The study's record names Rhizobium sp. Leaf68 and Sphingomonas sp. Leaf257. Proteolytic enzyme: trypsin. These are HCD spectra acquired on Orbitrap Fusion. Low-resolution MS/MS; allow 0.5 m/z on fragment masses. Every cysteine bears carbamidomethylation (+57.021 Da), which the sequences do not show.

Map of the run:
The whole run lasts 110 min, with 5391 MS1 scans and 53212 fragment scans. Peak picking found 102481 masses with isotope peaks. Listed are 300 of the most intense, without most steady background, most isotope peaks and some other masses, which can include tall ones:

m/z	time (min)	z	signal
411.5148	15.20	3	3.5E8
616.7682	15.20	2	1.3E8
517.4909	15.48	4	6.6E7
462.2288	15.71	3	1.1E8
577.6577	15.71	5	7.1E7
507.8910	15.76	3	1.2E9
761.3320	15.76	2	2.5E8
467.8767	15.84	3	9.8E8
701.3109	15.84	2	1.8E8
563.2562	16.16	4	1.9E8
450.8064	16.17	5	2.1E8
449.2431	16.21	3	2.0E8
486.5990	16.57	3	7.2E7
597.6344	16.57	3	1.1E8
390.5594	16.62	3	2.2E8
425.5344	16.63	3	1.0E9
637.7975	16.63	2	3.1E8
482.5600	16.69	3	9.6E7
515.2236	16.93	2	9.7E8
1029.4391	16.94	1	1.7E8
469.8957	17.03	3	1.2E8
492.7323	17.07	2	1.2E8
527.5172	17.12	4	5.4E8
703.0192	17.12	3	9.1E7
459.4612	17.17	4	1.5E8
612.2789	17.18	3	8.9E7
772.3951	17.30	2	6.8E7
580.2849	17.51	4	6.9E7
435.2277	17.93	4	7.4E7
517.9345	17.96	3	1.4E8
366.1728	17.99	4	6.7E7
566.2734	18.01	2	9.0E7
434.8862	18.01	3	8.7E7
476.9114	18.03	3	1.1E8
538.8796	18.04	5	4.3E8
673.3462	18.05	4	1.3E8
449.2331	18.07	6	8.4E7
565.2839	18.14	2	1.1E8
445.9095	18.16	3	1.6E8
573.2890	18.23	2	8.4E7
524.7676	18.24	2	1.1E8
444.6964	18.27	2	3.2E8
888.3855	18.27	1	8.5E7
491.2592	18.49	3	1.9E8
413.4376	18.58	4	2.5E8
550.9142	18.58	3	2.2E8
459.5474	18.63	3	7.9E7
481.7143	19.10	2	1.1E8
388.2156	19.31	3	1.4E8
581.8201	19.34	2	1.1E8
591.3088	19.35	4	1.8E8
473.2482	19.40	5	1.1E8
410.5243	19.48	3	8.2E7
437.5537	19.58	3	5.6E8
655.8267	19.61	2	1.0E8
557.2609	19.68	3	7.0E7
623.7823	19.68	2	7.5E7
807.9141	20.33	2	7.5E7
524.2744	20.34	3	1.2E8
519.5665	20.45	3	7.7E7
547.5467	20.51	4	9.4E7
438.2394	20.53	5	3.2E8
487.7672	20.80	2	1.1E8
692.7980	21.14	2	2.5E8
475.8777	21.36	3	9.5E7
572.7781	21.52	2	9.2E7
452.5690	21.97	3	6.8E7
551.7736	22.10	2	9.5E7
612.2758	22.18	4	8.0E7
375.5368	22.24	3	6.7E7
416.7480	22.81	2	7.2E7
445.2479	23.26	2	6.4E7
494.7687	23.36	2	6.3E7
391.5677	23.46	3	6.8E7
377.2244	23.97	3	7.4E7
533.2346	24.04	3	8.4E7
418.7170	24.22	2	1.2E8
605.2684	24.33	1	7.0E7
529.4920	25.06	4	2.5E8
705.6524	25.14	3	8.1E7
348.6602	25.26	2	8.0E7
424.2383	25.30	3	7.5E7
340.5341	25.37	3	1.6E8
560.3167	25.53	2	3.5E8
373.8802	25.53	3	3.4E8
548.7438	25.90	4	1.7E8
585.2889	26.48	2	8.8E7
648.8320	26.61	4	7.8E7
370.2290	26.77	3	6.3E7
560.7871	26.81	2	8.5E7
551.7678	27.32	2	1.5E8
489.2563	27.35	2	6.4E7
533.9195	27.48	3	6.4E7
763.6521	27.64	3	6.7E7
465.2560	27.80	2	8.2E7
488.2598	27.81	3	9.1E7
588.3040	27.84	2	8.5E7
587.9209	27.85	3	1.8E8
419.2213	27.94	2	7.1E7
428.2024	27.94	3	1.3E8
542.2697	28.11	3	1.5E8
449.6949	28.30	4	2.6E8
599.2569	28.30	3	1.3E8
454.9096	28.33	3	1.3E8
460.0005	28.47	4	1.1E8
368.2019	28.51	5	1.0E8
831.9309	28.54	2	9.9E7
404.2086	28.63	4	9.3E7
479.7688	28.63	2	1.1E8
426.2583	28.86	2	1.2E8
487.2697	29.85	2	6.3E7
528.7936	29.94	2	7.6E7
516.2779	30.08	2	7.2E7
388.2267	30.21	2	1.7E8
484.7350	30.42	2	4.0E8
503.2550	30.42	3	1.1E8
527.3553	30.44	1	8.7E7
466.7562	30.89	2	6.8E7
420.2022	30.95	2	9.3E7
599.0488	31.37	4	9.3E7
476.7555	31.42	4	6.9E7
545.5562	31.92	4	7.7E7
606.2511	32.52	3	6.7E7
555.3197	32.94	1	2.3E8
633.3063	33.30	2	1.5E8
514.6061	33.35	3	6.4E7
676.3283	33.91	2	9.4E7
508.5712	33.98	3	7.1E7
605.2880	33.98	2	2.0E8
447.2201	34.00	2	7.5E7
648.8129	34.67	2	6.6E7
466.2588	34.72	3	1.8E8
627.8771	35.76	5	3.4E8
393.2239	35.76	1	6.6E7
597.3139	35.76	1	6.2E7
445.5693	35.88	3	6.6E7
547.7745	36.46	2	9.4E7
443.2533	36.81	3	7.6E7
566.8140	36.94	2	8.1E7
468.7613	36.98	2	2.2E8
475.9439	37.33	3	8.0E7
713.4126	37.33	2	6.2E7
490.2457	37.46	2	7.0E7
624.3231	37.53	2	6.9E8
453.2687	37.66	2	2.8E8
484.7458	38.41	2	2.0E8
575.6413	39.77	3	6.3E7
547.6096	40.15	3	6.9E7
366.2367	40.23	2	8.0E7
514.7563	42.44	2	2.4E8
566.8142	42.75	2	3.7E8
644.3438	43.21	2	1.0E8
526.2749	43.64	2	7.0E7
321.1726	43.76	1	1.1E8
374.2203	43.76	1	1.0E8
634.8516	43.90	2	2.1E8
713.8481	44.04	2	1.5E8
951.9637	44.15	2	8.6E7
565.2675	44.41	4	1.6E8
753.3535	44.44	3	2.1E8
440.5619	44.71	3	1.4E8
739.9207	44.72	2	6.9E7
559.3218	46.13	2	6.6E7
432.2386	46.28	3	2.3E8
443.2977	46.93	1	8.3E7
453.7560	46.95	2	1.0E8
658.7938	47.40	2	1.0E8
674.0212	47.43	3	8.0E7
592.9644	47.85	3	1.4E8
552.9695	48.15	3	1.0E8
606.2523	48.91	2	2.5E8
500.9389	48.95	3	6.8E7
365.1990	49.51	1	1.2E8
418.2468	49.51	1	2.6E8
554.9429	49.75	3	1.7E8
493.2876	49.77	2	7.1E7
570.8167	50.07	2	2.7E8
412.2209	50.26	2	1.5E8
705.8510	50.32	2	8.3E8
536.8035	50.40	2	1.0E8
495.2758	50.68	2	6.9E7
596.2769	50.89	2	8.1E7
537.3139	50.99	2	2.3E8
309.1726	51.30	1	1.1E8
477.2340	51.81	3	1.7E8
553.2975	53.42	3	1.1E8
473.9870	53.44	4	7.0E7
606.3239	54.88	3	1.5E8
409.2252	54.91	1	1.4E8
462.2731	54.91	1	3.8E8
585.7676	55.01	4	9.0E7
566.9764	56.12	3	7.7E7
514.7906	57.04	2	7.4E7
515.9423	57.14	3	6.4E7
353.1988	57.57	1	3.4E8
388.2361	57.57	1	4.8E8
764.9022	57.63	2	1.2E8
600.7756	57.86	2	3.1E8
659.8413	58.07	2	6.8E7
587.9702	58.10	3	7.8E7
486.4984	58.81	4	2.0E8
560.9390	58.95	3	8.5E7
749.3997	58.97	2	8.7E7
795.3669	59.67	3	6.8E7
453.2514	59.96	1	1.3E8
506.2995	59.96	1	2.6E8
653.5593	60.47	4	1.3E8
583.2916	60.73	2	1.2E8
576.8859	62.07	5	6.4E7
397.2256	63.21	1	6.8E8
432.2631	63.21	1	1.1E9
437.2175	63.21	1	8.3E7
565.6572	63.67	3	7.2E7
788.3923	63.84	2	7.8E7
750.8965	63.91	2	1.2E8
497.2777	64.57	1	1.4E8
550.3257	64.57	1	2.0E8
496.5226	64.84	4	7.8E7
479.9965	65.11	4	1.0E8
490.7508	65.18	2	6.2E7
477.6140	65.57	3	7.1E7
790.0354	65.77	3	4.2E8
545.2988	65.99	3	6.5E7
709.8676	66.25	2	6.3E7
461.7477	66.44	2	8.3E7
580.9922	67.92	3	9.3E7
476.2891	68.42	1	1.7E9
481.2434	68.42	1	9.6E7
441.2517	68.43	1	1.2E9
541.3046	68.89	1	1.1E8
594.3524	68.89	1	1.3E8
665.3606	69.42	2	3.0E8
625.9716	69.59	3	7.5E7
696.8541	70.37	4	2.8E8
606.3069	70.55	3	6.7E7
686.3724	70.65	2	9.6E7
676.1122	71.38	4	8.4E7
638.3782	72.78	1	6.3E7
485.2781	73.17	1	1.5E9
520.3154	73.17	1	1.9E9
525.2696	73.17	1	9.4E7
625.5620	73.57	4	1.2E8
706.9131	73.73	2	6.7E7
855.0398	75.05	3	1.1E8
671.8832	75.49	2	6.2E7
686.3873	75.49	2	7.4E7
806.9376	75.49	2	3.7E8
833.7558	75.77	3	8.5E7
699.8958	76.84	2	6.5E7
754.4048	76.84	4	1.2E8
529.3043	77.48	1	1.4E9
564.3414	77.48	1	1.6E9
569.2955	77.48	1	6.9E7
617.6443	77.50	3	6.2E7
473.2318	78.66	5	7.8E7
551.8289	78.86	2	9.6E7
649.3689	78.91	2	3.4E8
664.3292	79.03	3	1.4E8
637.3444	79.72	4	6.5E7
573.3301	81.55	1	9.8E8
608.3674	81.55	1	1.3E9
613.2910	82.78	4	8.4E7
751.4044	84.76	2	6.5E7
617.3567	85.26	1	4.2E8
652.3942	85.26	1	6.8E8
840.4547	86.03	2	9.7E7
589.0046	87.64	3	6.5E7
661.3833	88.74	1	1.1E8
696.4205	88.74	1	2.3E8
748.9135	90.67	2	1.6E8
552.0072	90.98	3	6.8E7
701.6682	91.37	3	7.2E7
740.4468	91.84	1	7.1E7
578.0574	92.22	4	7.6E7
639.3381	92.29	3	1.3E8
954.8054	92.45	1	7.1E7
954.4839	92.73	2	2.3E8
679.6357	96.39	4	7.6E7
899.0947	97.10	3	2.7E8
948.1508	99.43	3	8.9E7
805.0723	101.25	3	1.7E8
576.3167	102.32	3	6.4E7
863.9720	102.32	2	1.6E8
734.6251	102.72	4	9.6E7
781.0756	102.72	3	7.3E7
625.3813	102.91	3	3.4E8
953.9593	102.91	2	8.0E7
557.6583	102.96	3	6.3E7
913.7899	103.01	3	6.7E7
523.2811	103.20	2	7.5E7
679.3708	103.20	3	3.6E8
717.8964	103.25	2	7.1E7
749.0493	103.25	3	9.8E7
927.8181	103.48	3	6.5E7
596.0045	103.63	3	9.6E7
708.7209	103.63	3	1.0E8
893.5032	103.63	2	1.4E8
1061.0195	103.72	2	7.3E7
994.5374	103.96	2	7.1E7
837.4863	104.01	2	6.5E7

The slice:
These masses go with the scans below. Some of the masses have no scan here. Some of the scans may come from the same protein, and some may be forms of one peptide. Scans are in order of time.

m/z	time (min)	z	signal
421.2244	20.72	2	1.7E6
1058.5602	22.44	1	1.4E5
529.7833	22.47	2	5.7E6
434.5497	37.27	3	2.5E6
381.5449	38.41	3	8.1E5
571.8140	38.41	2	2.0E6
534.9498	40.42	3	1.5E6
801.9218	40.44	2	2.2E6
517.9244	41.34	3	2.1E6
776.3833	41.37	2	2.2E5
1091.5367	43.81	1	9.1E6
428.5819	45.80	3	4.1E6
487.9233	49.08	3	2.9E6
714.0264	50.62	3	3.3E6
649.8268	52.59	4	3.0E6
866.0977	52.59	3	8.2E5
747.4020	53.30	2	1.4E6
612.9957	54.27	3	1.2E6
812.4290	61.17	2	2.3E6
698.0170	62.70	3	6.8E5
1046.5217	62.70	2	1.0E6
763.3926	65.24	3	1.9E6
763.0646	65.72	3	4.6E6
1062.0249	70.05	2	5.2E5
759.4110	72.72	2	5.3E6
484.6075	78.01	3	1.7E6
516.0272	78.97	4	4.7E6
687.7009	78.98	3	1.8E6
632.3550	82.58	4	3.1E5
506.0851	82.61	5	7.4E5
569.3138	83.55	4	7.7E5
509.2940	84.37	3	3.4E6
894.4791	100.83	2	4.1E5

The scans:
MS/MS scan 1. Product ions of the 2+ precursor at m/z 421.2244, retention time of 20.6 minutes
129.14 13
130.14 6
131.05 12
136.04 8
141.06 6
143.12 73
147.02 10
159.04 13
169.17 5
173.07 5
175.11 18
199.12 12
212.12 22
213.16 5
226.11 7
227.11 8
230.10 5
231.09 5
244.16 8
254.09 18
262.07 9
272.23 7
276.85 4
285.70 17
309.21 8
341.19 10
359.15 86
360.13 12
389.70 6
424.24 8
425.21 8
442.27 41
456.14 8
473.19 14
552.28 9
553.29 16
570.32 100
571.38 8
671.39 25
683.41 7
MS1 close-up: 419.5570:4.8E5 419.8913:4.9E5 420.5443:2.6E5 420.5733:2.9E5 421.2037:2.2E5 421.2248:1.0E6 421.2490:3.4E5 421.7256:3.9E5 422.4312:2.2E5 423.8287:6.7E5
Peptide matches:
1. ASIPNPDK - firm
From: Efflux RND transporter periplasmic adaptor subunit (N4G62_02400, A0ABU5LLR5, Sphingomonas sanguinis)
Peak assignments: 129.14 (y1-H2O+) | 131.05 (a2+) | 141.06 (b2-H2O+) | 147.02 (y1+) | 159.04 (b2+) | 244.16 (a3+) | 254.09 (b3-H2O+) | 262.07 (y2+) | 272.23 (b3+) | 285.70 (y5++) | 341.19 (y3-H2O+ or a4+) | 359.15 (y3+) | 360.13 (y3+ isotope) | 456.14 (y4-NH3+) | 473.19 (y4+) | 552.28 (y5-H2O+ or a6+) | 570.32 (y5+) | 571.38 (y5+ isotope) | 683.41 (y6+)

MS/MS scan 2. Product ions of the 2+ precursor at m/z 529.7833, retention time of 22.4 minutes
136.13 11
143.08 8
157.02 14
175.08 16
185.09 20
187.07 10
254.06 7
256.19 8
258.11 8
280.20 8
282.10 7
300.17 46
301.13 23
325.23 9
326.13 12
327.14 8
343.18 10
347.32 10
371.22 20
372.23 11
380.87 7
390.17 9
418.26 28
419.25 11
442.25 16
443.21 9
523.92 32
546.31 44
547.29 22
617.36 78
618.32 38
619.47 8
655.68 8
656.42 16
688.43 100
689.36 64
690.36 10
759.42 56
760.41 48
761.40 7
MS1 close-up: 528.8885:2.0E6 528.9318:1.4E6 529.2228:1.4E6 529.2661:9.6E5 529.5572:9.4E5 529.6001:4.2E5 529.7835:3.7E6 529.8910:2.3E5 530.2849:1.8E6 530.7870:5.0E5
Peptide matches:
1. ADLAAAQATAR - firm
From: Efflux RND transporter periplasmic adaptor subunit (N4G62_02400, A0ABU5LLR5, Sphingomonas sanguinis)
Peak assignments: 175.08 (y1+) | 187.07 (b2+) | 282.10 (b3-H2O+) | 300.17 (b3+) | 343.18 (a4+) | 347.32 (y3+) | 371.22 (b4+) | 418.26 (y4+) | 419.25 (y4+ isotope) | 442.25 (b5+) | 546.31 (y5+) | 617.36 (y6+) | 618.32 (y6+ isotope) | 688.43 (y7+) | 759.42 (y8+)

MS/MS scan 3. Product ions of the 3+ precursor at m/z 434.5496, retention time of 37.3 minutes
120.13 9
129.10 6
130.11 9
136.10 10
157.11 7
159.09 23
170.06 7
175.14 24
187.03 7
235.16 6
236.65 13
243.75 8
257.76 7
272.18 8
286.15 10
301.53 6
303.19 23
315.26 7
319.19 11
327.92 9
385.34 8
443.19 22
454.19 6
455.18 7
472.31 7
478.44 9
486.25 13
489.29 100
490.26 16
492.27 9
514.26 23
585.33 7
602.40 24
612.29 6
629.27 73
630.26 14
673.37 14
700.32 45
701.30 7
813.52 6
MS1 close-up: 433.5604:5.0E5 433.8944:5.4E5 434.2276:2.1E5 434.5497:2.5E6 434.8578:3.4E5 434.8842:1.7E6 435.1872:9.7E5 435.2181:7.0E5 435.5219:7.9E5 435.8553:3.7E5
Peptide matches:
1. DRGNADALWQR - firm
From: SPOR domain-containing protein (N4G62_11335, A0ABU5LRP9, Sphingomonas sanguinis)
Peak assignments: 157.11 (y1-H2O+) | 159.09 (W immonium) | 175.14 (y1+) | 257.76 (b5++) | 272.18 (b2+) | 286.15 (y2-NH3+) | 303.19 (y2+) | 315.26 (b6++) | 443.19 (b4+) | 472.31 (y3-NH3+) | 478.44 (y8-H2O++) | 489.29 (y3+) | 490.26 (y3+ isotope) | 514.26 (b5+) | 602.40 (y4+) | 612.29 (b6-NH3+) | 629.27 (b6+) | 630.26 (b6+ isotope) | 673.37 (y5+) | 700.32 (b7+) | 701.30 (b7+ isotope) | 813.52 (b8+)

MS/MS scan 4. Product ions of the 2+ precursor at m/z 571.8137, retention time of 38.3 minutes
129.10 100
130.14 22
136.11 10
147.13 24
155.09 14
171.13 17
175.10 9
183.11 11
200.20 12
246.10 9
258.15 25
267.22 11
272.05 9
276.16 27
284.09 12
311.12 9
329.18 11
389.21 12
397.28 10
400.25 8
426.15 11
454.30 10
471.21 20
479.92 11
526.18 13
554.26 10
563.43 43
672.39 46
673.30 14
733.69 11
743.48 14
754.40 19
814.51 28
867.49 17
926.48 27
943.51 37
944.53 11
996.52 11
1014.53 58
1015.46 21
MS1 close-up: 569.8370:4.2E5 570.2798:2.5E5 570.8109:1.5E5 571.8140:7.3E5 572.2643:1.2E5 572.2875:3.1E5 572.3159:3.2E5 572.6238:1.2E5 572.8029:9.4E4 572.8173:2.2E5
Peptide matches:
1. KAEAAPWLEK - firm
From: SPOR domain-containing protein (N4G62_11335, A0ABU5LRP9, Sphingomonas sanguinis)
Peak assignments: 129.10 (y1-H2O+) | 147.13 (y1+) | 183.11 (b2-NH3+) | 200.20 (b2+) | 258.15 (y2-H2O+) | 276.16 (y2+) | 311.12 (b3-H2O+) | 329.18 (b3+) | 389.21 (y3+) | 400.25 (b4+) | 454.30 (b5-NH3+) | 471.21 (b5+) | 672.39 (y5+) | 673.30 (y5+ isotope) | 743.48 (y6+) | 754.40 (b7+) | 814.51 (y7+) | 867.49 (b8+) | 926.48 (y8-NH3+) | 943.51 (y8+) | 944.53 (y8+ isotope) | 996.52 (b9+) | 1014.53 (y9+) | 1015.46 (y9+ isotope)

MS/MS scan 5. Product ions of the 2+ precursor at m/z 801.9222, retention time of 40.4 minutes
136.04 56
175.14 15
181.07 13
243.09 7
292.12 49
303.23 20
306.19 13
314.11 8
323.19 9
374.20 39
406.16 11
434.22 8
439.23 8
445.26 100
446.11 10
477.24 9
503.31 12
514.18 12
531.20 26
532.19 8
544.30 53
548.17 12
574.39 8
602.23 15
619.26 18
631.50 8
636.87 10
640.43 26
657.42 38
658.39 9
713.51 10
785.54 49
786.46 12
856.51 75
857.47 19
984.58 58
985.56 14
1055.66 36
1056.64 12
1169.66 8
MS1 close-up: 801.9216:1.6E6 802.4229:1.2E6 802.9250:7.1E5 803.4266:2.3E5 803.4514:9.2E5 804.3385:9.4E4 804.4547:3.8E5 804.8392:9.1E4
Peptide matches:
1. AAYQNAQAQLVAAQR - firm
From: Efflux RND transporter periplasmic adaptor subunit (N4G62_02400, A0ABU5LLR5, Sphingomonas sanguinis)
Peak assignments: 136.04 (Y immonium) | 175.14 (y1+) | 303.23 (y2+) | 306.19 (b3+) | 374.20 (y3+) | 406.16 (a4+) | 434.22 (b4+) | 445.26 (y4+) | 446.11 (y4+ isotope) | 531.20 (b5-NH3+) | 532.19 (b5-NH3+ isotope) | 544.30 (y5+) | 548.17 (b5+) | 602.23 (b6-NH3+) | 619.26 (b6+) | 640.43 (y6-NH3+) | 657.42 (y6+) | 658.39 (y6+ isotope) | 785.54 (y7+) | 786.46 (y7+ isotope) | 856.51 (y8+) | 857.47 (y8+ isotope) | 984.58 (y9+) | 985.56 (y9+ isotope) | 1055.66 (y10+) | 1056.64 (y10+ isotope) | 1169.66 (y11+)

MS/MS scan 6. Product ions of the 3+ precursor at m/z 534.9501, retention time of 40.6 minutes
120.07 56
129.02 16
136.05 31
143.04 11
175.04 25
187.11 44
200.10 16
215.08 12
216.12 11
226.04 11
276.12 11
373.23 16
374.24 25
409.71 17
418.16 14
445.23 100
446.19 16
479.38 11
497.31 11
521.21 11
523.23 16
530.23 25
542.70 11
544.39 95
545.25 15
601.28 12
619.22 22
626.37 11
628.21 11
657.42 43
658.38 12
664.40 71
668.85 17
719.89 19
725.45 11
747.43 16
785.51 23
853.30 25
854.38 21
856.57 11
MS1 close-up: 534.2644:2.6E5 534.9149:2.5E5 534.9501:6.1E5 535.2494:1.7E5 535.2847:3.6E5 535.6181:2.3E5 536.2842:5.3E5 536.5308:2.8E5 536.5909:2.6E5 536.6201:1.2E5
Same neutral mass as scan 5, in a different charge state and at about the same time. Recurring here: scan 5's b6+, y1+, y3+, y4+, y5+, y6+, y7+ and y8+.
Peptide matches:
1. AAYQNAQAQLVAAQR - firm
From: Efflux RND transporter periplasmic adaptor subunit (N4G62_02400, A0ABU5LLR5, Sphingomonas sanguinis)
Peak assignments: 136.05 (Y immonium) | 143.04 (b2+) | 175.04 (y1+) | 374.24 (y3+) | 409.71 (b8++) | 445.23 (y4+) | 446.19 (y4+ isotope) | 530.23 (b5-H2O+ or b10++) | 544.39 (y5+) | 545.25 (y5+ isotope) | 601.28 (b6-H2O+) | 619.22 (b6+) | 657.42 (y6+) | 658.38 (y6+ isotope) | 747.43 (b7+) | 785.51 (y7+) | 856.57 (y8+)

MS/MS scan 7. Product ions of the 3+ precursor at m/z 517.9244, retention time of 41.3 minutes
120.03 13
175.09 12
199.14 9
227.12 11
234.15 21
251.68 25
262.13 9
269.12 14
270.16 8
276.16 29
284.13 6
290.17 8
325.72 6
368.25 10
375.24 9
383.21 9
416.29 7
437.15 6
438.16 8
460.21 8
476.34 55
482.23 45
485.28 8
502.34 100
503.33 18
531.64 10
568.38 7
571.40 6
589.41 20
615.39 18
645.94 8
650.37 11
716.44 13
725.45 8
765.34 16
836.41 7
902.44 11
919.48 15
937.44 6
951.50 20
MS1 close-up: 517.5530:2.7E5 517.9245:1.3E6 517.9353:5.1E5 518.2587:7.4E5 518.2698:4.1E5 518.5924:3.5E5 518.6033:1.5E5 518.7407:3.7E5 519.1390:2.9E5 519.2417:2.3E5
Peptide matches:
1. MHVNPADATLPETR - firm
From: Efflux RND transporter periplasmic adaptor subunit (N4G62_02400, A0ABU5LLR5, Sphingomonas sanguinis)
Peak assignments: 175.09 (y1+) | 251.68 (y4++) | 269.12 (b2+) | 276.16 (y2+) | 290.17 (b5++) | 325.72 (b6++) | 368.25 (b3+) | 383.21 (b7++) | 460.21 (b9-H2O++) | 482.23 (b4+) | 485.28 (y4-NH3+) | 502.34 (y4+) | 503.33 (y4+ isotope) | 615.39 (y5+) | 650.37 (b6+) | 716.44 (y6+) | 765.34 (b7+) | 836.41 (b8+) | 902.44 (y8+) | 937.44 (b9+)

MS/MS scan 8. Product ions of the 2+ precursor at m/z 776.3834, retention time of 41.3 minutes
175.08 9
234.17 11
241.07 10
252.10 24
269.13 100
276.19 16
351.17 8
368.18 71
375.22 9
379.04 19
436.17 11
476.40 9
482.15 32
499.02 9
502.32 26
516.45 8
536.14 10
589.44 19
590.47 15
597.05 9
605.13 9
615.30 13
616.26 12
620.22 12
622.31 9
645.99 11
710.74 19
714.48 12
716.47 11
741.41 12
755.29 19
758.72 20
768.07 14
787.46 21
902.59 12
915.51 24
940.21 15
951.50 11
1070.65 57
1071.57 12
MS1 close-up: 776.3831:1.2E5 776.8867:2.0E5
Same neutral mass as scan 7, in a different charge state and at about the same time. The peaks in common include that scan's b3+, b4+, y1+, y2+, y4+, y5+, y6+ and y8+.
Peptide matches:
1. MHVNPADATLPETR - firm
From: Efflux RND transporter periplasmic adaptor subunit (N4G62_02400, A0ABU5LLR5, Sphingomonas sanguinis)
Peak assignments: 175.08 (y1+) | 241.07 (a2+) | 269.13 (b2+) | 276.19 (y2+) | 368.18 (b3+) | 482.15 (b4+) | 502.32 (y4+) | 615.30 (y5+) | 622.31 (a6+) | 716.47 (y6+) | 787.46 (y7+) | 902.59 (y8+) | 1070.65 (y10+) | 1071.57 (y10+ isotope)

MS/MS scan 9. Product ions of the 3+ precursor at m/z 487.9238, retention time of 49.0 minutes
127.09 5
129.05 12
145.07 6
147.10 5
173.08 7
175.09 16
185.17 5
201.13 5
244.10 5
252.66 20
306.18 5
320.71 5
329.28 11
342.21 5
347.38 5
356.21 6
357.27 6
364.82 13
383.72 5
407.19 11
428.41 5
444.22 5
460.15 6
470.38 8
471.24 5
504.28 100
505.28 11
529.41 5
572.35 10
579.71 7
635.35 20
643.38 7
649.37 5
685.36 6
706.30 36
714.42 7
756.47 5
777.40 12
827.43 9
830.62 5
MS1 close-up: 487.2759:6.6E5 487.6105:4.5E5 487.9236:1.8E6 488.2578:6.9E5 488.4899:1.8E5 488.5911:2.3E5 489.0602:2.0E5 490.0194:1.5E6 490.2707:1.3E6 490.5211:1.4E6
Peptide matches:
1. LSKDQLAAMPTMR - firm
From: Efflux RND transporter periplasmic adaptor subunit (N4G62_02400, A0ABU5LLR5, Sphingomonas sanguinis)
Peak assignments: 173.08 (a2+) | 175.09 (y1+) | 201.13 (b2+) | 252.66 (y4++) | 306.18 (y2+) | 329.28 (b3+) | 407.19 (y3+) | 444.22 (b4+) | 504.28 (y4+) | 505.28 (y4+ isotope) | 572.35 (b5+) | 635.35 (y5+) | 685.36 (b6+) | 706.30 (y6+) | 756.47 (b7+) | 777.40 (y7+) | 827.43 (b8+)

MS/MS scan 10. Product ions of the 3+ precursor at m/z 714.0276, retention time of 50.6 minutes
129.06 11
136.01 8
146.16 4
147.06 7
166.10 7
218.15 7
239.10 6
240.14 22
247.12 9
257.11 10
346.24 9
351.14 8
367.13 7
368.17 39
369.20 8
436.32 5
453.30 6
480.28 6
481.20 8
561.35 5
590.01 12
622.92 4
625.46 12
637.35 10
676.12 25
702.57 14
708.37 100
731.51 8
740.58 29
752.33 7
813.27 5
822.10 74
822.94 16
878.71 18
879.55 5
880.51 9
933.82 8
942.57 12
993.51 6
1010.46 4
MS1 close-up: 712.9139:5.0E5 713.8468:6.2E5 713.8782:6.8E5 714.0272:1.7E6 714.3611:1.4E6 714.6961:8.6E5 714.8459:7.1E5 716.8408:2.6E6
Peptide matches:
1. QQQIYETAGGALKDYQQAK - firm
From: Efflux RND transporter periplasmic adaptor subunit (N4G62_02400, A0ABU5LLR5, Sphingomonas sanguinis)
Peak assignments: 129.06 (y1-H2O+ or b2++) | 136.01 (Y immonium) | 147.06 (y1+) | 218.15 (y2+) | 239.10 (b2-H2O+) | 240.14 (b2-NH3+) | 257.11 (b2+) | 346.24 (y3+) | 367.13 (b3-H2O+) | 368.17 (b3-NH3+) | 369.20 (b3-NH3+ isotope) | 480.28 (b4-H2O+) | 481.20 (b4-NH3+) | 561.35 (y10++) | 590.01 (y11++) | 625.46 (y12++) | 637.35 (y5+) | 676.12 (y13++) | 708.37 (parent-H2O+++) | 731.51 (y14-H2O++) | 740.58 (y14++) | 822.10 (y15++) | 878.71 (y16++) | 880.51 (y7+) | 933.82 (y17-H2O++ or y17-NH3++) | 942.57 (y17++) | 993.51 (y8+)

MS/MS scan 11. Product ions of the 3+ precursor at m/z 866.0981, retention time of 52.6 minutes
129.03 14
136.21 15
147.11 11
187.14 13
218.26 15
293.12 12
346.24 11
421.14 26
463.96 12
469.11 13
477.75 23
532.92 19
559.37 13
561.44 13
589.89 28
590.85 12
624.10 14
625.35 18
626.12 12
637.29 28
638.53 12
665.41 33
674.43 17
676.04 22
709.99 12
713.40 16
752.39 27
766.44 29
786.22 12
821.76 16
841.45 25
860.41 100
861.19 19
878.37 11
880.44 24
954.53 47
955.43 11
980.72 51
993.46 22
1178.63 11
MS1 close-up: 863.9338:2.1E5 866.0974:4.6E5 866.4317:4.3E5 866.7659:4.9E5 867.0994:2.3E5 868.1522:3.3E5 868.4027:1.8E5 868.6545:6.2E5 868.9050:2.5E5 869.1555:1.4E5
Relative to scan 10, the neutral mass is about 456.21 Da heavier. Shared peaks include that scan's y5+, y7+, y8+, y10++, y11++, y12++, y13++ and y16++. Shifted by that mass: scan 10's b2+ to 713.40 (b6+ here).
Peptide matches:
1. NADRQQQIYETAGGALKDYQQAK - firm
From: Efflux RND transporter periplasmic adaptor subunit (N4G62_02400, A0ABU5LLR5, Sphingomonas sanguinis)
Peak assignments: 136.21 (Y immonium) | 147.11 (y1+) | 218.26 (y2+) | 293.12 (b5++) | 346.24 (y3+) | 477.75 (b8++) | 532.92 (y9++) | 559.37 (b9++) | 561.44 (y10++) | 589.89 (y11++) | 624.10 (b10++) | 625.35 (y12++) | 637.29 (y5+) | 665.41 (b11-H2O++ or y18-H2O+++) | 674.43 (b11++) | 676.04 (y13++) | 709.99 (b12++) | 713.40 (b6+) | 752.39 (y6+) | 841.45 (b7+) | 860.41 (parent-H2O+++) | 878.37 (y16++) | 880.44 (y7+) | 954.53 (b8+) | 955.43 (b8+ isotope) | 980.72 (b18++) | 993.46 (y8+) | 1178.63 (y11+)

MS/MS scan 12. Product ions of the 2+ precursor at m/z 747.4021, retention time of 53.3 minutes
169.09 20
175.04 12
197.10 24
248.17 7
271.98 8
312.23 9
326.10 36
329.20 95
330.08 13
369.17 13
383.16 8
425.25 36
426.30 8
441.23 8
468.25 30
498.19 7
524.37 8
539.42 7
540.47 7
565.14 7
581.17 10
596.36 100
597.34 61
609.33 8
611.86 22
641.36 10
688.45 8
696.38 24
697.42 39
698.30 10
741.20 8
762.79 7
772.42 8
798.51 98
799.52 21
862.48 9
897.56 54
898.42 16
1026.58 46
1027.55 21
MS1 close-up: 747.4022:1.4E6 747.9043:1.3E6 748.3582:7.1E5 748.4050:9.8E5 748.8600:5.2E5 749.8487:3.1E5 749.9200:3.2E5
Peptide matches:
1. VGDPVEVTTPAVPGR - firm
From: Efflux RND transporter periplasmic adaptor subunit (N4G62_02400, A0ABU5LLR5, Sphingomonas sanguinis)
Peak assignments: 175.04 (y1+) | 312.23 (y3-NH3+) | 329.20 (y3+) | 369.17 (b4+) | 468.25 (b5+) | 596.36 (y6+) | 611.86 (y12++) | 696.38 (b7+) | 697.42 (y7+) | 698.30 (y7+ isotope) | 798.51 (y8+) | 799.52 (y8+ isotope) | 897.56 (y9+) | 1026.58 (y10+) | 1027.55 (y10+ isotope)

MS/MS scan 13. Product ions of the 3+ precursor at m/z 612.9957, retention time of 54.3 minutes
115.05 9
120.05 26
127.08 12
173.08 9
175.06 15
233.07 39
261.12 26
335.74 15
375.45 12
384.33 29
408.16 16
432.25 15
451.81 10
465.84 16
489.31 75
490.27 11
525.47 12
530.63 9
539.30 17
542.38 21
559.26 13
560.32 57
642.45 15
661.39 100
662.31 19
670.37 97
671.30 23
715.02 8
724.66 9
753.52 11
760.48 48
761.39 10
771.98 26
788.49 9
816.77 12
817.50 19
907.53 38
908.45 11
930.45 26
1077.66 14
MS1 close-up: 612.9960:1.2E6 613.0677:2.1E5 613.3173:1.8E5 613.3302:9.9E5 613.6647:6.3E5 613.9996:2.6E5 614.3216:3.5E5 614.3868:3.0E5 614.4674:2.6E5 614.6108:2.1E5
Peptide matches:
1. GRLSGAQPYFVTAGGVTR - firm
From: SPOR domain-containing protein (N4G62_11335, A0ABU5LRP9, Sphingomonas sanguinis)
Peak assignments: 120.05 (F immonium) | 175.06 (y1+) | 335.74 (b7++) | 384.33 (b8++) | 432.25 (y4+) | 465.84 (b9++) | 489.31 (y5+) | 490.27 (y5+ isotope) | 539.30 (b10++) | 542.38 (b6+) | 560.32 (y6+) | 661.39 (y7+) | 662.31 (y7+ isotope) | 670.37 (b7+) | 671.30 (b7+ isotope) | 760.48 (y8+) | 761.39 (y8+ isotope) | 907.53 (y9+) | 908.45 (y9+ isotope) | 930.45 (b9+) | 1077.66 (b10+)

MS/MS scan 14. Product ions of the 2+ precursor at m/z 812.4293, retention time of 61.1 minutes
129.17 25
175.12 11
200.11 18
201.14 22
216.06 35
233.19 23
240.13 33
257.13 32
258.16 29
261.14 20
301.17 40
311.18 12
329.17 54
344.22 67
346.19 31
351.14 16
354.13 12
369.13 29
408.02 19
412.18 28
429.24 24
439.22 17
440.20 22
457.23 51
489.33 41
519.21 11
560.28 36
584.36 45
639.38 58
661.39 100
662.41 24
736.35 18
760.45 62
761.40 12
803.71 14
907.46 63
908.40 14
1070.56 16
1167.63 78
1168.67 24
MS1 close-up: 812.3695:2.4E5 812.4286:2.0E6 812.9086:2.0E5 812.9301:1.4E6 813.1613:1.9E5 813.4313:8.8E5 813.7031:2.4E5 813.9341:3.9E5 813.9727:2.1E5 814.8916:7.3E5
Against scan 13, this peptide measures about 213.12 Da lighter. Recurring here: scan 13's y1+, y5+, y6+, y7+, y8+ and y9+. Shifted by that mass: scan 13's b6+ to 329.17 (b4+ here), b7+ to 457.23 (b5+ here).
Peptide matches:
1. LSGAQPYFVTAGGVTR - firm
From: SPOR domain-containing protein (N4G62_11335, A0ABU5LRP9, Sphingomonas sanguinis)
Peak assignments: 175.12 (y1+) | 201.14 (b2+) | 240.13 (b3-H2O+) | 301.17 (a4+) | 311.18 (b4-H2O+) | 329.17 (b4+) | 429.24 (a5+) | 439.22 (b5-H2O+) | 440.20 (b5-NH3+) | 457.23 (b5+) | 489.33 (y5+) | 560.28 (y6+) | 584.36 (y11++) | 661.39 (y7+) | 662.41 (y7+ isotope) | 760.45 (y8+) | 761.40 (y8+ isotope) | 803.71 (parent-H2O++) | 907.46 (y9+) | 908.40 (y9+ isotope) | 1070.56 (y10+) | 1167.63 (y11+) | 1168.67 (y11+ isotope)

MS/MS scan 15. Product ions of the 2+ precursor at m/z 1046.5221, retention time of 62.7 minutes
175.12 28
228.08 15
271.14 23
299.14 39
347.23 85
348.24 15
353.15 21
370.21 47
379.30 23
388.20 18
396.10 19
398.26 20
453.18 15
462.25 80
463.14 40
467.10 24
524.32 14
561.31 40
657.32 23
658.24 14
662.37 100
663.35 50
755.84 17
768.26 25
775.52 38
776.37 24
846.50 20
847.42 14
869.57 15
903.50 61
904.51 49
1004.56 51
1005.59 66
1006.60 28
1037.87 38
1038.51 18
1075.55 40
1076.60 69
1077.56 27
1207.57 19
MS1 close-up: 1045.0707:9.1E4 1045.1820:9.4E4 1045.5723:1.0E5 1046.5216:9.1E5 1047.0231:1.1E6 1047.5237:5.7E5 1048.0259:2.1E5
Peptide matches:
1. VGLGASGDQTMATGAITVDATR - firm
From: Efflux RND transporter periplasmic adaptor subunit (N4G62_02400, A0ABU5LLR5, Sphingomonas sanguinis)
Peak assignments: 175.12 (y1+) | 347.23 (y3+) | 370.21 (a5+) | 398.26 (b5+) | 462.25 (y4+) | 524.32 (b7-H2O+) | 561.31 (y5+) | 657.32 (b8+) | 662.37 (y6+) | 663.35 (y6+ isotope) | 768.26 (b9-NH3+) | 775.52 (y7+) | 776.37 (y7+ isotope) | 846.50 (y8+) | 847.42 (y8+ isotope) | 903.50 (y9+) | 1004.56 (y10+) | 1037.87 (parent-H2O++) | 1075.55 (y11+)

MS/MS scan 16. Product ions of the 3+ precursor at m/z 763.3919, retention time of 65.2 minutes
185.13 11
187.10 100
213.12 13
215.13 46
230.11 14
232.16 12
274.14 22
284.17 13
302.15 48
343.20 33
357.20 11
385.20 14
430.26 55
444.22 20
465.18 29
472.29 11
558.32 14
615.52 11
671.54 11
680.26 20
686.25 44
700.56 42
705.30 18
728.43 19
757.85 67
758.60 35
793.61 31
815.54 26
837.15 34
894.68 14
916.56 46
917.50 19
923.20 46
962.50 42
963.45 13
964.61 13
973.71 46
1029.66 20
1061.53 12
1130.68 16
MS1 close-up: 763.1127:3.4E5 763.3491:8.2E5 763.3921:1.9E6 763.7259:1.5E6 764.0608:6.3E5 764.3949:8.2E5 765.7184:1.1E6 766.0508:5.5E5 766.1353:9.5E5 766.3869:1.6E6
Peptide matches:
1. DVQTGDSAN[Deamidated]GLVTITSGLKPGEK - good
From: Efflux RND transporter periplasmic adaptor subunit (N4G62_02400, A0ABU5LLR5, Sphingomonas sanguinis)
Peak assignments: 187.10 (a2+) | 215.13 (b2+) | 343.20 (b3+) | 430.26 (y4+) | 444.22 (b4+) | 558.32 (y5+) | 615.52 (y12++) | 671.54 (y6+) | 700.56 (y14++) | 728.43 (y7+) | 793.61 (y16++) | 815.54 (y8+) | 837.15 (y17++) | 894.68 (y18++) | 916.56 (y9+) | 917.50 (y9+ isotope) | 923.20 (y19++) | 964.61 (y20-H2O++) | 973.71 (y20++) | 1029.66 (y10+) | 1130.68 (y11+)

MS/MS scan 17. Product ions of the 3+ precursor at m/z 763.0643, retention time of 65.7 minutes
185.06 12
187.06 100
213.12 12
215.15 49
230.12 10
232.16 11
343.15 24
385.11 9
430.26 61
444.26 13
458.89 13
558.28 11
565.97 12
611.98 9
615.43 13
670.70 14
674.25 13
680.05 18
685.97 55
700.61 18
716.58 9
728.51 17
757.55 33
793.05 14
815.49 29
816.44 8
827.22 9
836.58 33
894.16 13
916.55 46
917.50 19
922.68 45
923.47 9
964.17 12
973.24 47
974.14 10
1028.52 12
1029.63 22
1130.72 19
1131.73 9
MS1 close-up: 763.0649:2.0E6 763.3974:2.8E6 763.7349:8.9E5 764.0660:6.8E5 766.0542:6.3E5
Against scan 16, this peptide measures about 0.98 Da lighter. Shared peaks include that scan's y5+, y7+, y8+, y9+, y10+, y11+, y14++ and y20++.
Peptide matches:
1. DVQTGDSANGLVTITSGLKPGEK - firm
From: Efflux RND transporter periplasmic adaptor subunit (N4G62_02400, A0ABU5LLR5, Sphingomonas sanguinis)
Peak assignments: 187.06 (a2+) | 215.15 (b2+) | 343.15 (b3+) | 430.26 (y4+) | 444.26 (b4+) | 458.89 (y9++) | 558.28 (y5+) | 565.97 (y11++) | 615.43 (y12++ or y19+++) | 700.61 (y14++) | 728.51 (y7+) | 757.55 (y15++) | 793.05 (y16++) | 815.49 (y8+) | 816.44 (y8+ isotope) | 836.58 (y17++) | 894.16 (y18++) | 916.55 (y9+) | 917.50 (y9+ isotope) | 922.68 (y19++) | 964.17 (y20-H2O++) | 973.24 (y20++) | 1029.63 (y10+) | 1130.72 (y11+) | 1131.73 (y11+ isotope)

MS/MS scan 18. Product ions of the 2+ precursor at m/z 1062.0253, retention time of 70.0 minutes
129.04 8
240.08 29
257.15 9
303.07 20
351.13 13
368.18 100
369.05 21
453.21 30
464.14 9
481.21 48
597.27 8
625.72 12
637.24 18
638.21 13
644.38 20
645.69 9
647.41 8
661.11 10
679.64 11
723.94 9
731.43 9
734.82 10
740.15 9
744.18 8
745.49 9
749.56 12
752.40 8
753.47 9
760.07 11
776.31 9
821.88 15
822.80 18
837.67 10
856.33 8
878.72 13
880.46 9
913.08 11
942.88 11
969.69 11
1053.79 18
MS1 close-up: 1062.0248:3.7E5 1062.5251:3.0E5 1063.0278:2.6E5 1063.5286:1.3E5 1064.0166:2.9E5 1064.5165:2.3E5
Relative to scan 10, this peptide measures about 17.02 Da lighter. The peaks in common include scan 10's y5+, y7+, y15++ and y16++. Shifted by that mass: scan 10's b2+ to 240.08.
Peptide matches:
1. [Gln->pyro-Glu]-QQQIYETAGGALKDYQQAK - good
From: Efflux RND transporter periplasmic adaptor subunit (N4G62_02400, A0ABU5LLR5, Sphingomonas sanguinis)
Peak assignments: 129.04 (y1-H2O+) | 240.08 (b2+) | 351.13 (b3-NH3+) | 368.18 (b3+) | 369.05 (b3+ isotope) | 453.21 (a4+) | 464.14 (b4-NH3+) | 481.21 (b4+) | 637.24 (y5+) | 644.38 (b5+) | 744.18 (b14++) | 752.40 (y6+) | 821.88 (y15++) | 856.33 (b7-H2O+) | 878.72 (y16++) | 880.46 (y7+)

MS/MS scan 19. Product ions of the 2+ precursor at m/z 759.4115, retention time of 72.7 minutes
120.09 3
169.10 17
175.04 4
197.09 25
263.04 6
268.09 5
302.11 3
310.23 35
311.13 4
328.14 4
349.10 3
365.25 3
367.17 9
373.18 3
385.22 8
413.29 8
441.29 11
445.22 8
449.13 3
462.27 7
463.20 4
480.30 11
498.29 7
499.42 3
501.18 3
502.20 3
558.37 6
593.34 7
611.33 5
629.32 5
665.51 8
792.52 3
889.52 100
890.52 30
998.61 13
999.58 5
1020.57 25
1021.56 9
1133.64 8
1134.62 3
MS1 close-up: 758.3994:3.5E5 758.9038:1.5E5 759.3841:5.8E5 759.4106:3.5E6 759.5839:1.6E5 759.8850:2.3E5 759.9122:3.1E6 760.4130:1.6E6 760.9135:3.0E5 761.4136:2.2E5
Peptide matches:
1. STPVLMPYAGQVVR - firm
From: Efflux RND transporter periplasmic adaptor subunit (N4G62_02400, A0ABU5LLR5, Sphingomonas sanguinis)
Peak assignments: 175.04 (y1+) | 268.09 (b3-H2O+) | 367.17 (b4-H2O+) | 373.18 (y3+) | 385.22 (b4+) | 445.22 (y8++) | 480.30 (b5-H2O+) | 498.29 (b5+) | 499.42 (b5+ isotope) | 558.37 (y5+) | 611.33 (b6-H2O+) | 665.51 (y12++) | 792.52 (y7+) | 889.52 (y8+) | 890.52 (y8+ isotope) | 1020.57 (y9+) | 1021.56 (y9+ isotope) | 1133.64 (y10+) | 1134.62 (y10+ isotope)

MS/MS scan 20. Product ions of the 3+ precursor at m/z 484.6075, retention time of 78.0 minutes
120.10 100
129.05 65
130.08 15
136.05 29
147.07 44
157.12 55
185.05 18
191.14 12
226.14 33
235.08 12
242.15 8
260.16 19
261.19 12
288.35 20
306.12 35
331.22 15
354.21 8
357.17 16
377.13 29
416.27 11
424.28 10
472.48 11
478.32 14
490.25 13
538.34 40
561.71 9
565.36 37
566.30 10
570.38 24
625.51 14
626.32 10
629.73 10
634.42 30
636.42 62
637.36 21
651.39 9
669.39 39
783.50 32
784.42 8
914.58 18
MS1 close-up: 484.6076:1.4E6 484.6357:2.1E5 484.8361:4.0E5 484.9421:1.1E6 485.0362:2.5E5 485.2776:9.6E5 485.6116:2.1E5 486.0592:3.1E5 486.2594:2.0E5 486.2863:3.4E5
Peptide matches:
1. ALKPQMFASFAIK - firm
From: Efflux RND transporter periplasmic adaptor subunit (N4G62_02400, A0ABU5LLR5, Sphingomonas sanguinis)
Peak assignments: 120.10 (F immonium) | 129.05 (y1-H2O+) | 147.07 (y1+) | 157.12 (a2+) | 185.05 (b2+) | 242.15 (y2-H2O+) | 260.16 (y2+) | 331.22 (y3+) | 478.32 (y4+) | 538.34 (b5+) | 565.36 (y5+) | 566.30 (y5+ isotope) | 570.38 (y10++) | 625.51 (y11-H2O++) | 634.42 (y11++) | 636.42 (y6+) | 637.36 (y6+ isotope) | 651.39 (b6-H2O+) | 669.39 (b6+) | 783.50 (y7+) | 784.42 (y7+ isotope) | 914.58 (y8+)

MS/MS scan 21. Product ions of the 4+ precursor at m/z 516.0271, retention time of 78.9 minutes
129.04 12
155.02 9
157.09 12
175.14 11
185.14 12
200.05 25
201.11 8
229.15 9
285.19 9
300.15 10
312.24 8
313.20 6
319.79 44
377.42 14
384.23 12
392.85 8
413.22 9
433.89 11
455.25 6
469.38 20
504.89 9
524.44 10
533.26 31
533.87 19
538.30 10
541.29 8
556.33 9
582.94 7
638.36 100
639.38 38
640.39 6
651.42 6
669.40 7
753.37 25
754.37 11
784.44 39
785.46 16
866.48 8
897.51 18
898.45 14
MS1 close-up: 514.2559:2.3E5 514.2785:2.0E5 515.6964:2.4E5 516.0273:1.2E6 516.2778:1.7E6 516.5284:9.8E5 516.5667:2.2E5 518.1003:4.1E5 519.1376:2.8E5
Peptide matches:
1. VFHATIDLVGAALDPQTHR - firm
From: a variant or close relative of Efflux RND transporter periplasmic adaptor subunit (N4G62_02400, A0ABU5LLR5, Sphingomonas sanguinis)
Peak assignments: 157.09 (y1-H2O+ or y2++) | 175.14 (y1+) | 229.15 (b2-H2O+) | 312.24 (y2+) | 319.79 (y5++) | 377.42 (y6++) | 384.23 (b3+) | 392.85 (b7++) | 413.22 (y3+) | 433.89 (y7++) | 455.25 (b4+) | 469.38 (y8++) | 504.89 (y9++) | 524.44 (y10-H2O++) | 533.26 (y10++) | 538.30 (b5-H2O+) | 541.29 (y4+) | 556.33 (b5+) | 582.94 (y11++) | 638.36 (y5+) | 651.42 (b6-H2O+) | 669.40 (b6+) | 753.37 (y6+) | 754.37 (y6+ isotope) | 784.44 (b7+) | 785.46 (b7+ isotope) | 866.48 (y7+) | 897.51 (b8+)

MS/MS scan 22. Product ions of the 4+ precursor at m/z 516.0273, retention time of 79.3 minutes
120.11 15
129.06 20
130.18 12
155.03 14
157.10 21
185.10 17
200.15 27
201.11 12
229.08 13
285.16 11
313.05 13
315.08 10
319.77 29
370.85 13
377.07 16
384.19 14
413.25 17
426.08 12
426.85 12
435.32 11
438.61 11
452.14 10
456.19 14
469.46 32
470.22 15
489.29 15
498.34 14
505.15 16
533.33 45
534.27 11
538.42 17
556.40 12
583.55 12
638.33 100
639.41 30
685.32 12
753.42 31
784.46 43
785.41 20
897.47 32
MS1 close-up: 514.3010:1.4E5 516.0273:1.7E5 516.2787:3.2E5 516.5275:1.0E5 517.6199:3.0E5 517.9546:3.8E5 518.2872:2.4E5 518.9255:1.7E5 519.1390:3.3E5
The same precursor as scan 21 and at about the same time. The peaks in common include that scan's b7+, b8+, y3+, y5+, y5++, y8++, y9++ and y10++.
Peptide matches:
1. VFHATIDLVGAALDPQTHR - firm
From: a variant or close relative of Efflux RND transporter periplasmic adaptor subunit (N4G62_02400, A0ABU5LLR5, Sphingomonas sanguinis)
Peak assignments: 120.11 (F immonium) | 229.08 (b2-H2O+) | 319.77 (y5++) | 384.19 (b3+) | 413.25 (y3+) | 469.46 (y8++) | 505.15 (y9++) | 533.33 (y10++) | 556.40 (b5+) | 638.33 (y5+) | 753.42 (y6+ or y14++) | 784.46 (b7+) | 785.41 (b7+ isotope) | 897.47 (b8+)

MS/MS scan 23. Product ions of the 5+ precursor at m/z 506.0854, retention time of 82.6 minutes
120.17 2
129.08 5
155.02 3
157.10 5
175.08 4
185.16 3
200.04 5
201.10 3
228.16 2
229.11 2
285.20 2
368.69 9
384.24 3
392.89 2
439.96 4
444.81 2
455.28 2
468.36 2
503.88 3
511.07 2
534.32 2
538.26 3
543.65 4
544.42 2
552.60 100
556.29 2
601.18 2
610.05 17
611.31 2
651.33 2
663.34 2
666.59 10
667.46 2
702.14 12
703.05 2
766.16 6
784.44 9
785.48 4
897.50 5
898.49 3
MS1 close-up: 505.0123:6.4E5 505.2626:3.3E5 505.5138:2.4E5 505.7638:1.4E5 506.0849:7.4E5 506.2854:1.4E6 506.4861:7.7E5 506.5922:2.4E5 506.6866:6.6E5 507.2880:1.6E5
Against scan 22, the neutral mass is about 465.31 Da heavier. The peaks in common include that scan's b3+, b5+, b7+ and b8+. Moved by the same mass, divided by the ion's charge: that scan's y5++ to 552.60 (y9++ here), y8++ to 702.14 (y12++ here), y10++ to 766.16 (y14++ here).
Peptide matches:
1. VFHATIDLVGAALDPQTHRLPVR - firm
From: a variant or close relative of Efflux RND transporter periplasmic adaptor subunit (N4G62_02400, A0ABU5LLR5, Sphingomonas sanguinis)
Peak assignments: 157.10 (y1-H2O+) | 175.08 (y1+) | 229.11 (b2-H2O+) | 384.24 (b3+) | 439.96 (y7++) | 455.28 (b4+) | 503.88 (y8++) | 538.26 (b5-H2O+) | 552.60 (y9++) | 556.29 (b5+) | 610.05 (y10++) | 666.59 (y11++) | 702.14 (y12++) | 766.16 (y14++) | 784.44 (b7+) | 785.48 (b7+ isotope) | 897.50 (b8+) | 898.49 (b8+ isotope)

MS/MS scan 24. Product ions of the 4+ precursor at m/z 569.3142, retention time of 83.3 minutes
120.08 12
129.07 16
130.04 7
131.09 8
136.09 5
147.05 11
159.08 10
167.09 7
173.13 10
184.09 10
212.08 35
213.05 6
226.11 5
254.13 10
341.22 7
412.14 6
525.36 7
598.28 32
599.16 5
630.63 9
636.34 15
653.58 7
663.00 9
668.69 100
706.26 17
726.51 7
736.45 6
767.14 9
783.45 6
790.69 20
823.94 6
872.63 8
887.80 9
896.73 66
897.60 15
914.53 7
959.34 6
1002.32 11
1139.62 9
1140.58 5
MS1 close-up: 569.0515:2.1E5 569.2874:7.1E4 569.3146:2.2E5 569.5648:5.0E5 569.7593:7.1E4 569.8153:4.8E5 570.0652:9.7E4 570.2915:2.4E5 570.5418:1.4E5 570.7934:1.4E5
Compared with scan 20, this peptide measures about 822.43 Da heavier. Recurring here: scan 20's y1+, y6+, y7+ and y8+.
Peptide matches:
1. ASIPNPDKALKPQMFASFAIK - firm
From: Efflux RND transporter periplasmic adaptor subunit (N4G62_02400, A0ABU5LLR5, Sphingomonas sanguinis)
Peak assignments: 120.08 (F immonium) | 129.07 (y1-H2O+) | 131.09 (a2+) | 147.05 (y1+) | 159.08 (b2+) | 254.13 (b3-H2O+) | 341.22 (a4+) | 412.14 (b8++) | 598.28 (y16+++) | 636.34 (y6+) | 668.69 (y18+++) | 706.26 (y19+++) | 726.51 (y13++) | 783.45 (y7+) | 790.69 (y14++) | 896.73 (y16++) | 914.53 (y8+) | 1002.32 (y18++) | 1139.62 (y10+) | 1140.58 (y10+ isotope)

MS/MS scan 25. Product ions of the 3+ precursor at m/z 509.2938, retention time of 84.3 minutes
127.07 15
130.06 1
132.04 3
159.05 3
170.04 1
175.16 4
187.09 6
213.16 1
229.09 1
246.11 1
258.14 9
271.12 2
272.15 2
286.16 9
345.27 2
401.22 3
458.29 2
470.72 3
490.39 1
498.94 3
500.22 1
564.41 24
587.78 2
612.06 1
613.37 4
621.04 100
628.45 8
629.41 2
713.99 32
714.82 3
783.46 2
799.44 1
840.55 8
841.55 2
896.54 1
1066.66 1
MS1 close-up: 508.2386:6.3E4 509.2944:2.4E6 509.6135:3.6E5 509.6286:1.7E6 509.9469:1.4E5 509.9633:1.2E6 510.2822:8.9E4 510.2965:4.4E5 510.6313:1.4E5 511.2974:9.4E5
Peptide matches:
1. VWIMRPDGLLVAR - firm
From: Efflux RND transporter periplasmic adaptor subunit (N4G62_02400, A0ABU5LLR5, Sphingomonas sanguinis)
Peak assignments: 159.05 (W immonium) | 175.16 (y1+) | 258.14 (a2+) | 286.16 (b2+) | 345.27 (y3+) | 498.94 (y9++) | 564.41 (y10++) | 621.04 (y11++) | 628.45 (y6+) | 629.41 (y6+ isotope) | 713.99 (y12++) | 783.46 (b6+) | 840.55 (y8+) | 841.55 (y8+ isotope)

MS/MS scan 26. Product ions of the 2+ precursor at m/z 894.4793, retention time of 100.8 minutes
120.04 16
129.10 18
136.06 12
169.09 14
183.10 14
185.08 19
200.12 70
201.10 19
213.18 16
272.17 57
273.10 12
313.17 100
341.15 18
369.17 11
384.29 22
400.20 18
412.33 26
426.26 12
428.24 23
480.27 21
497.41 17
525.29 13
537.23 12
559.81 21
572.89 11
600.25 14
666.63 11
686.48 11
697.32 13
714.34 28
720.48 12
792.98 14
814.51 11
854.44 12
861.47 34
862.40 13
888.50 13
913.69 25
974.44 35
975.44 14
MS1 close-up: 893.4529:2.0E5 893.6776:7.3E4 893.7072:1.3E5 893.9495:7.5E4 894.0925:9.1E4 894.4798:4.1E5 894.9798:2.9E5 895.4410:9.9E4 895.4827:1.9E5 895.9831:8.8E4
Peptide matches:
1. AQLVLGTMLFNGDGVPR - firm
From: SPOR domain-containing protein (N4G62_11335, A0ABU5LRP9, Sphingomonas sanguinis)
Peak assignments: 120.04 (F immonium) | 183.10 (b2-NH3+) | 200.12 (b2+) | 272.17 (y2+) | 313.17 (b3+) | 384.29 (a4+) | 412.33 (b4+) | 428.24 (y4+) | 497.41 (a5+) | 525.29 (b5+) | 600.25 (y6+) | 697.32 (y7-NH3+) | 714.34 (y7+) | 814.51 (b8+) | 861.47 (y8+) | 862.40 (y8+ isotope) | 974.44 (y9+) | 975.44 (y9+ isotope)

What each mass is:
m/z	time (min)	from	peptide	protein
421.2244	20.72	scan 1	ASIPNPDK	Efflux RND transporter periplasmic adaptor subunit (A0ABU5LLR5)
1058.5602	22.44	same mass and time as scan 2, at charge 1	ADLAAAQATAR	Efflux RND transporter periplasmic adaptor subunit (A0ABU5LLR5)
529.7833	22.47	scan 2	ADLAAAQATAR	Efflux RND transporter periplasmic adaptor subunit (A0ABU5LLR5)
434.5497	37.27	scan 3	DRGNADALWQR	SPOR domain-containing protein (A0ABU5LRP9)
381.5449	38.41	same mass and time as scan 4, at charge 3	KAEAAPWLEK	SPOR domain-containing protein (A0ABU5LRP9)
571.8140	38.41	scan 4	KAEAAPWLEK	SPOR domain-containing protein (A0ABU5LRP9)
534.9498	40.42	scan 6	AAYQNAQAQLVAAQR	Efflux RND transporter periplasmic adaptor subunit (A0ABU5LLR5)
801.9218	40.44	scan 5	AAYQNAQAQLVAAQR	Efflux RND transporter periplasmic adaptor subunit (A0ABU5LLR5)
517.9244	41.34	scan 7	MHVNPADATLPETR	Efflux RND transporter periplasmic adaptor subunit (A0ABU5LLR5)
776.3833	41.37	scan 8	MHVNPADATLPETR	Efflux RND transporter periplasmic adaptor subunit (A0ABU5LLR5)
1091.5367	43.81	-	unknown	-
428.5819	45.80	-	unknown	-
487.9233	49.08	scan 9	LSKDQLAAMPTMR	Efflux RND transporter periplasmic adaptor subunit (A0ABU5LLR5)
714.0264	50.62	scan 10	QQQIYETAGGALKDYQQAK	Efflux RND transporter periplasmic adaptor subunit (A0ABU5LLR5)
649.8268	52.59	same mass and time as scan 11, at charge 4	NADRQQQIYETAGGALKDYQQAK	Efflux RND transporter periplasmic adaptor subunit (A0ABU5LLR5)
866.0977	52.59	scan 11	NADRQQQIYETAGGALKDYQQAK	Efflux RND transporter periplasmic adaptor subunit (A0ABU5LLR5)
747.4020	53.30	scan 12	VGDPVEVTTPAVPGR	Efflux RND transporter periplasmic adaptor subunit (A0ABU5LLR5)
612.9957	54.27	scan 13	GRLSGAQPYFVTAGGVTR	SPOR domain-containing protein (A0ABU5LRP9)
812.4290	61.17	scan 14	LSGAQPYFVTAGGVTR	SPOR domain-containing protein (A0ABU5LRP9)
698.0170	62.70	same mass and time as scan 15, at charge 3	VGLGASGDQTMATGAITVDATR	Efflux RND transporter periplasmic adaptor subunit (A0ABU5LLR5)
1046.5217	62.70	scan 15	VGLGASGDQTMATGAITVDATR	Efflux RND transporter periplasmic adaptor subunit (A0ABU5LLR5)
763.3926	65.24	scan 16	DVQTGDSAN[Deamidated]GLVTITSGLKPGEK	Efflux RND transporter periplasmic adaptor subunit (A0ABU5LLR5)
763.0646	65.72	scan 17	DVQTGDSANGLVTITSGLKPGEK	Efflux RND transporter periplasmic adaptor subunit (A0ABU5LLR5)
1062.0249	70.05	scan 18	[Gln->pyro-Glu]-QQQIYETAGGALKDYQQAK	Efflux RND transporter periplasmic adaptor subunit (A0ABU5LLR5)
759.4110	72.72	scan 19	STPVLMPYAGQVVR	Efflux RND transporter periplasmic adaptor subunit (A0ABU5LLR5)
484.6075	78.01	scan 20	ALKPQMFASFAIK	Efflux RND transporter periplasmic adaptor subunit (A0ABU5LLR5)
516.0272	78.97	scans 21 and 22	VFHATIDLVGAALDPQTHR	a variant or close relative of Efflux RND transporter periplasmic adaptor subunit (A0ABU5LLR5)
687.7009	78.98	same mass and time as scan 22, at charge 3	VFHATIDLVGAALDPQTHR	a variant or close relative of Efflux RND transporter periplasmic adaptor subunit (A0ABU5LLR5)
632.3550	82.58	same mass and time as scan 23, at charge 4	VFHATIDLVGAALDPQTHRLPVR	a variant or close relative of Efflux RND transporter periplasmic adaptor subunit (A0ABU5LLR5)
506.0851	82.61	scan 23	VFHATIDLVGAALDPQTHRLPVR	a variant or close relative of Efflux RND transporter periplasmic adaptor subunit (A0ABU5LLR5)
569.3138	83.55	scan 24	ASIPNPDKALKPQMFASFAIK	Efflux RND transporter periplasmic adaptor subunit (A0ABU5LLR5)
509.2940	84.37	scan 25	VWIMRPDGLLVAR	Efflux RND transporter periplasmic adaptor subunit (A0ABU5LLR5)
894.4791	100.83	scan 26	AQLVLGTMLFNGDGVPR	SPOR domain-containing protein (A0ABU5LRP9)

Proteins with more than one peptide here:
- Scans 1, 2, 5, 6, 7, 8, 9, 10, 11, 12, 15, 16, 17, 18, 19, 20, 21, 22, 23, 24 and 25: 16 peptides of Efflux RND transporter periplasmic adaptor subunit (N4G62_02400, A0ABU5LLR5, Sphingomonas sanguinis) or of its close relatives.
- Scans 3, 4, 13, 14 and 26: 5 peptides of SPOR domain-containing protein (N4G62_11335, A0ABU5LRP9, Sphingomonas sanguinis). These scans cover residues 111-120, 129-145, 311-321 and 324-341 of its 369 residues.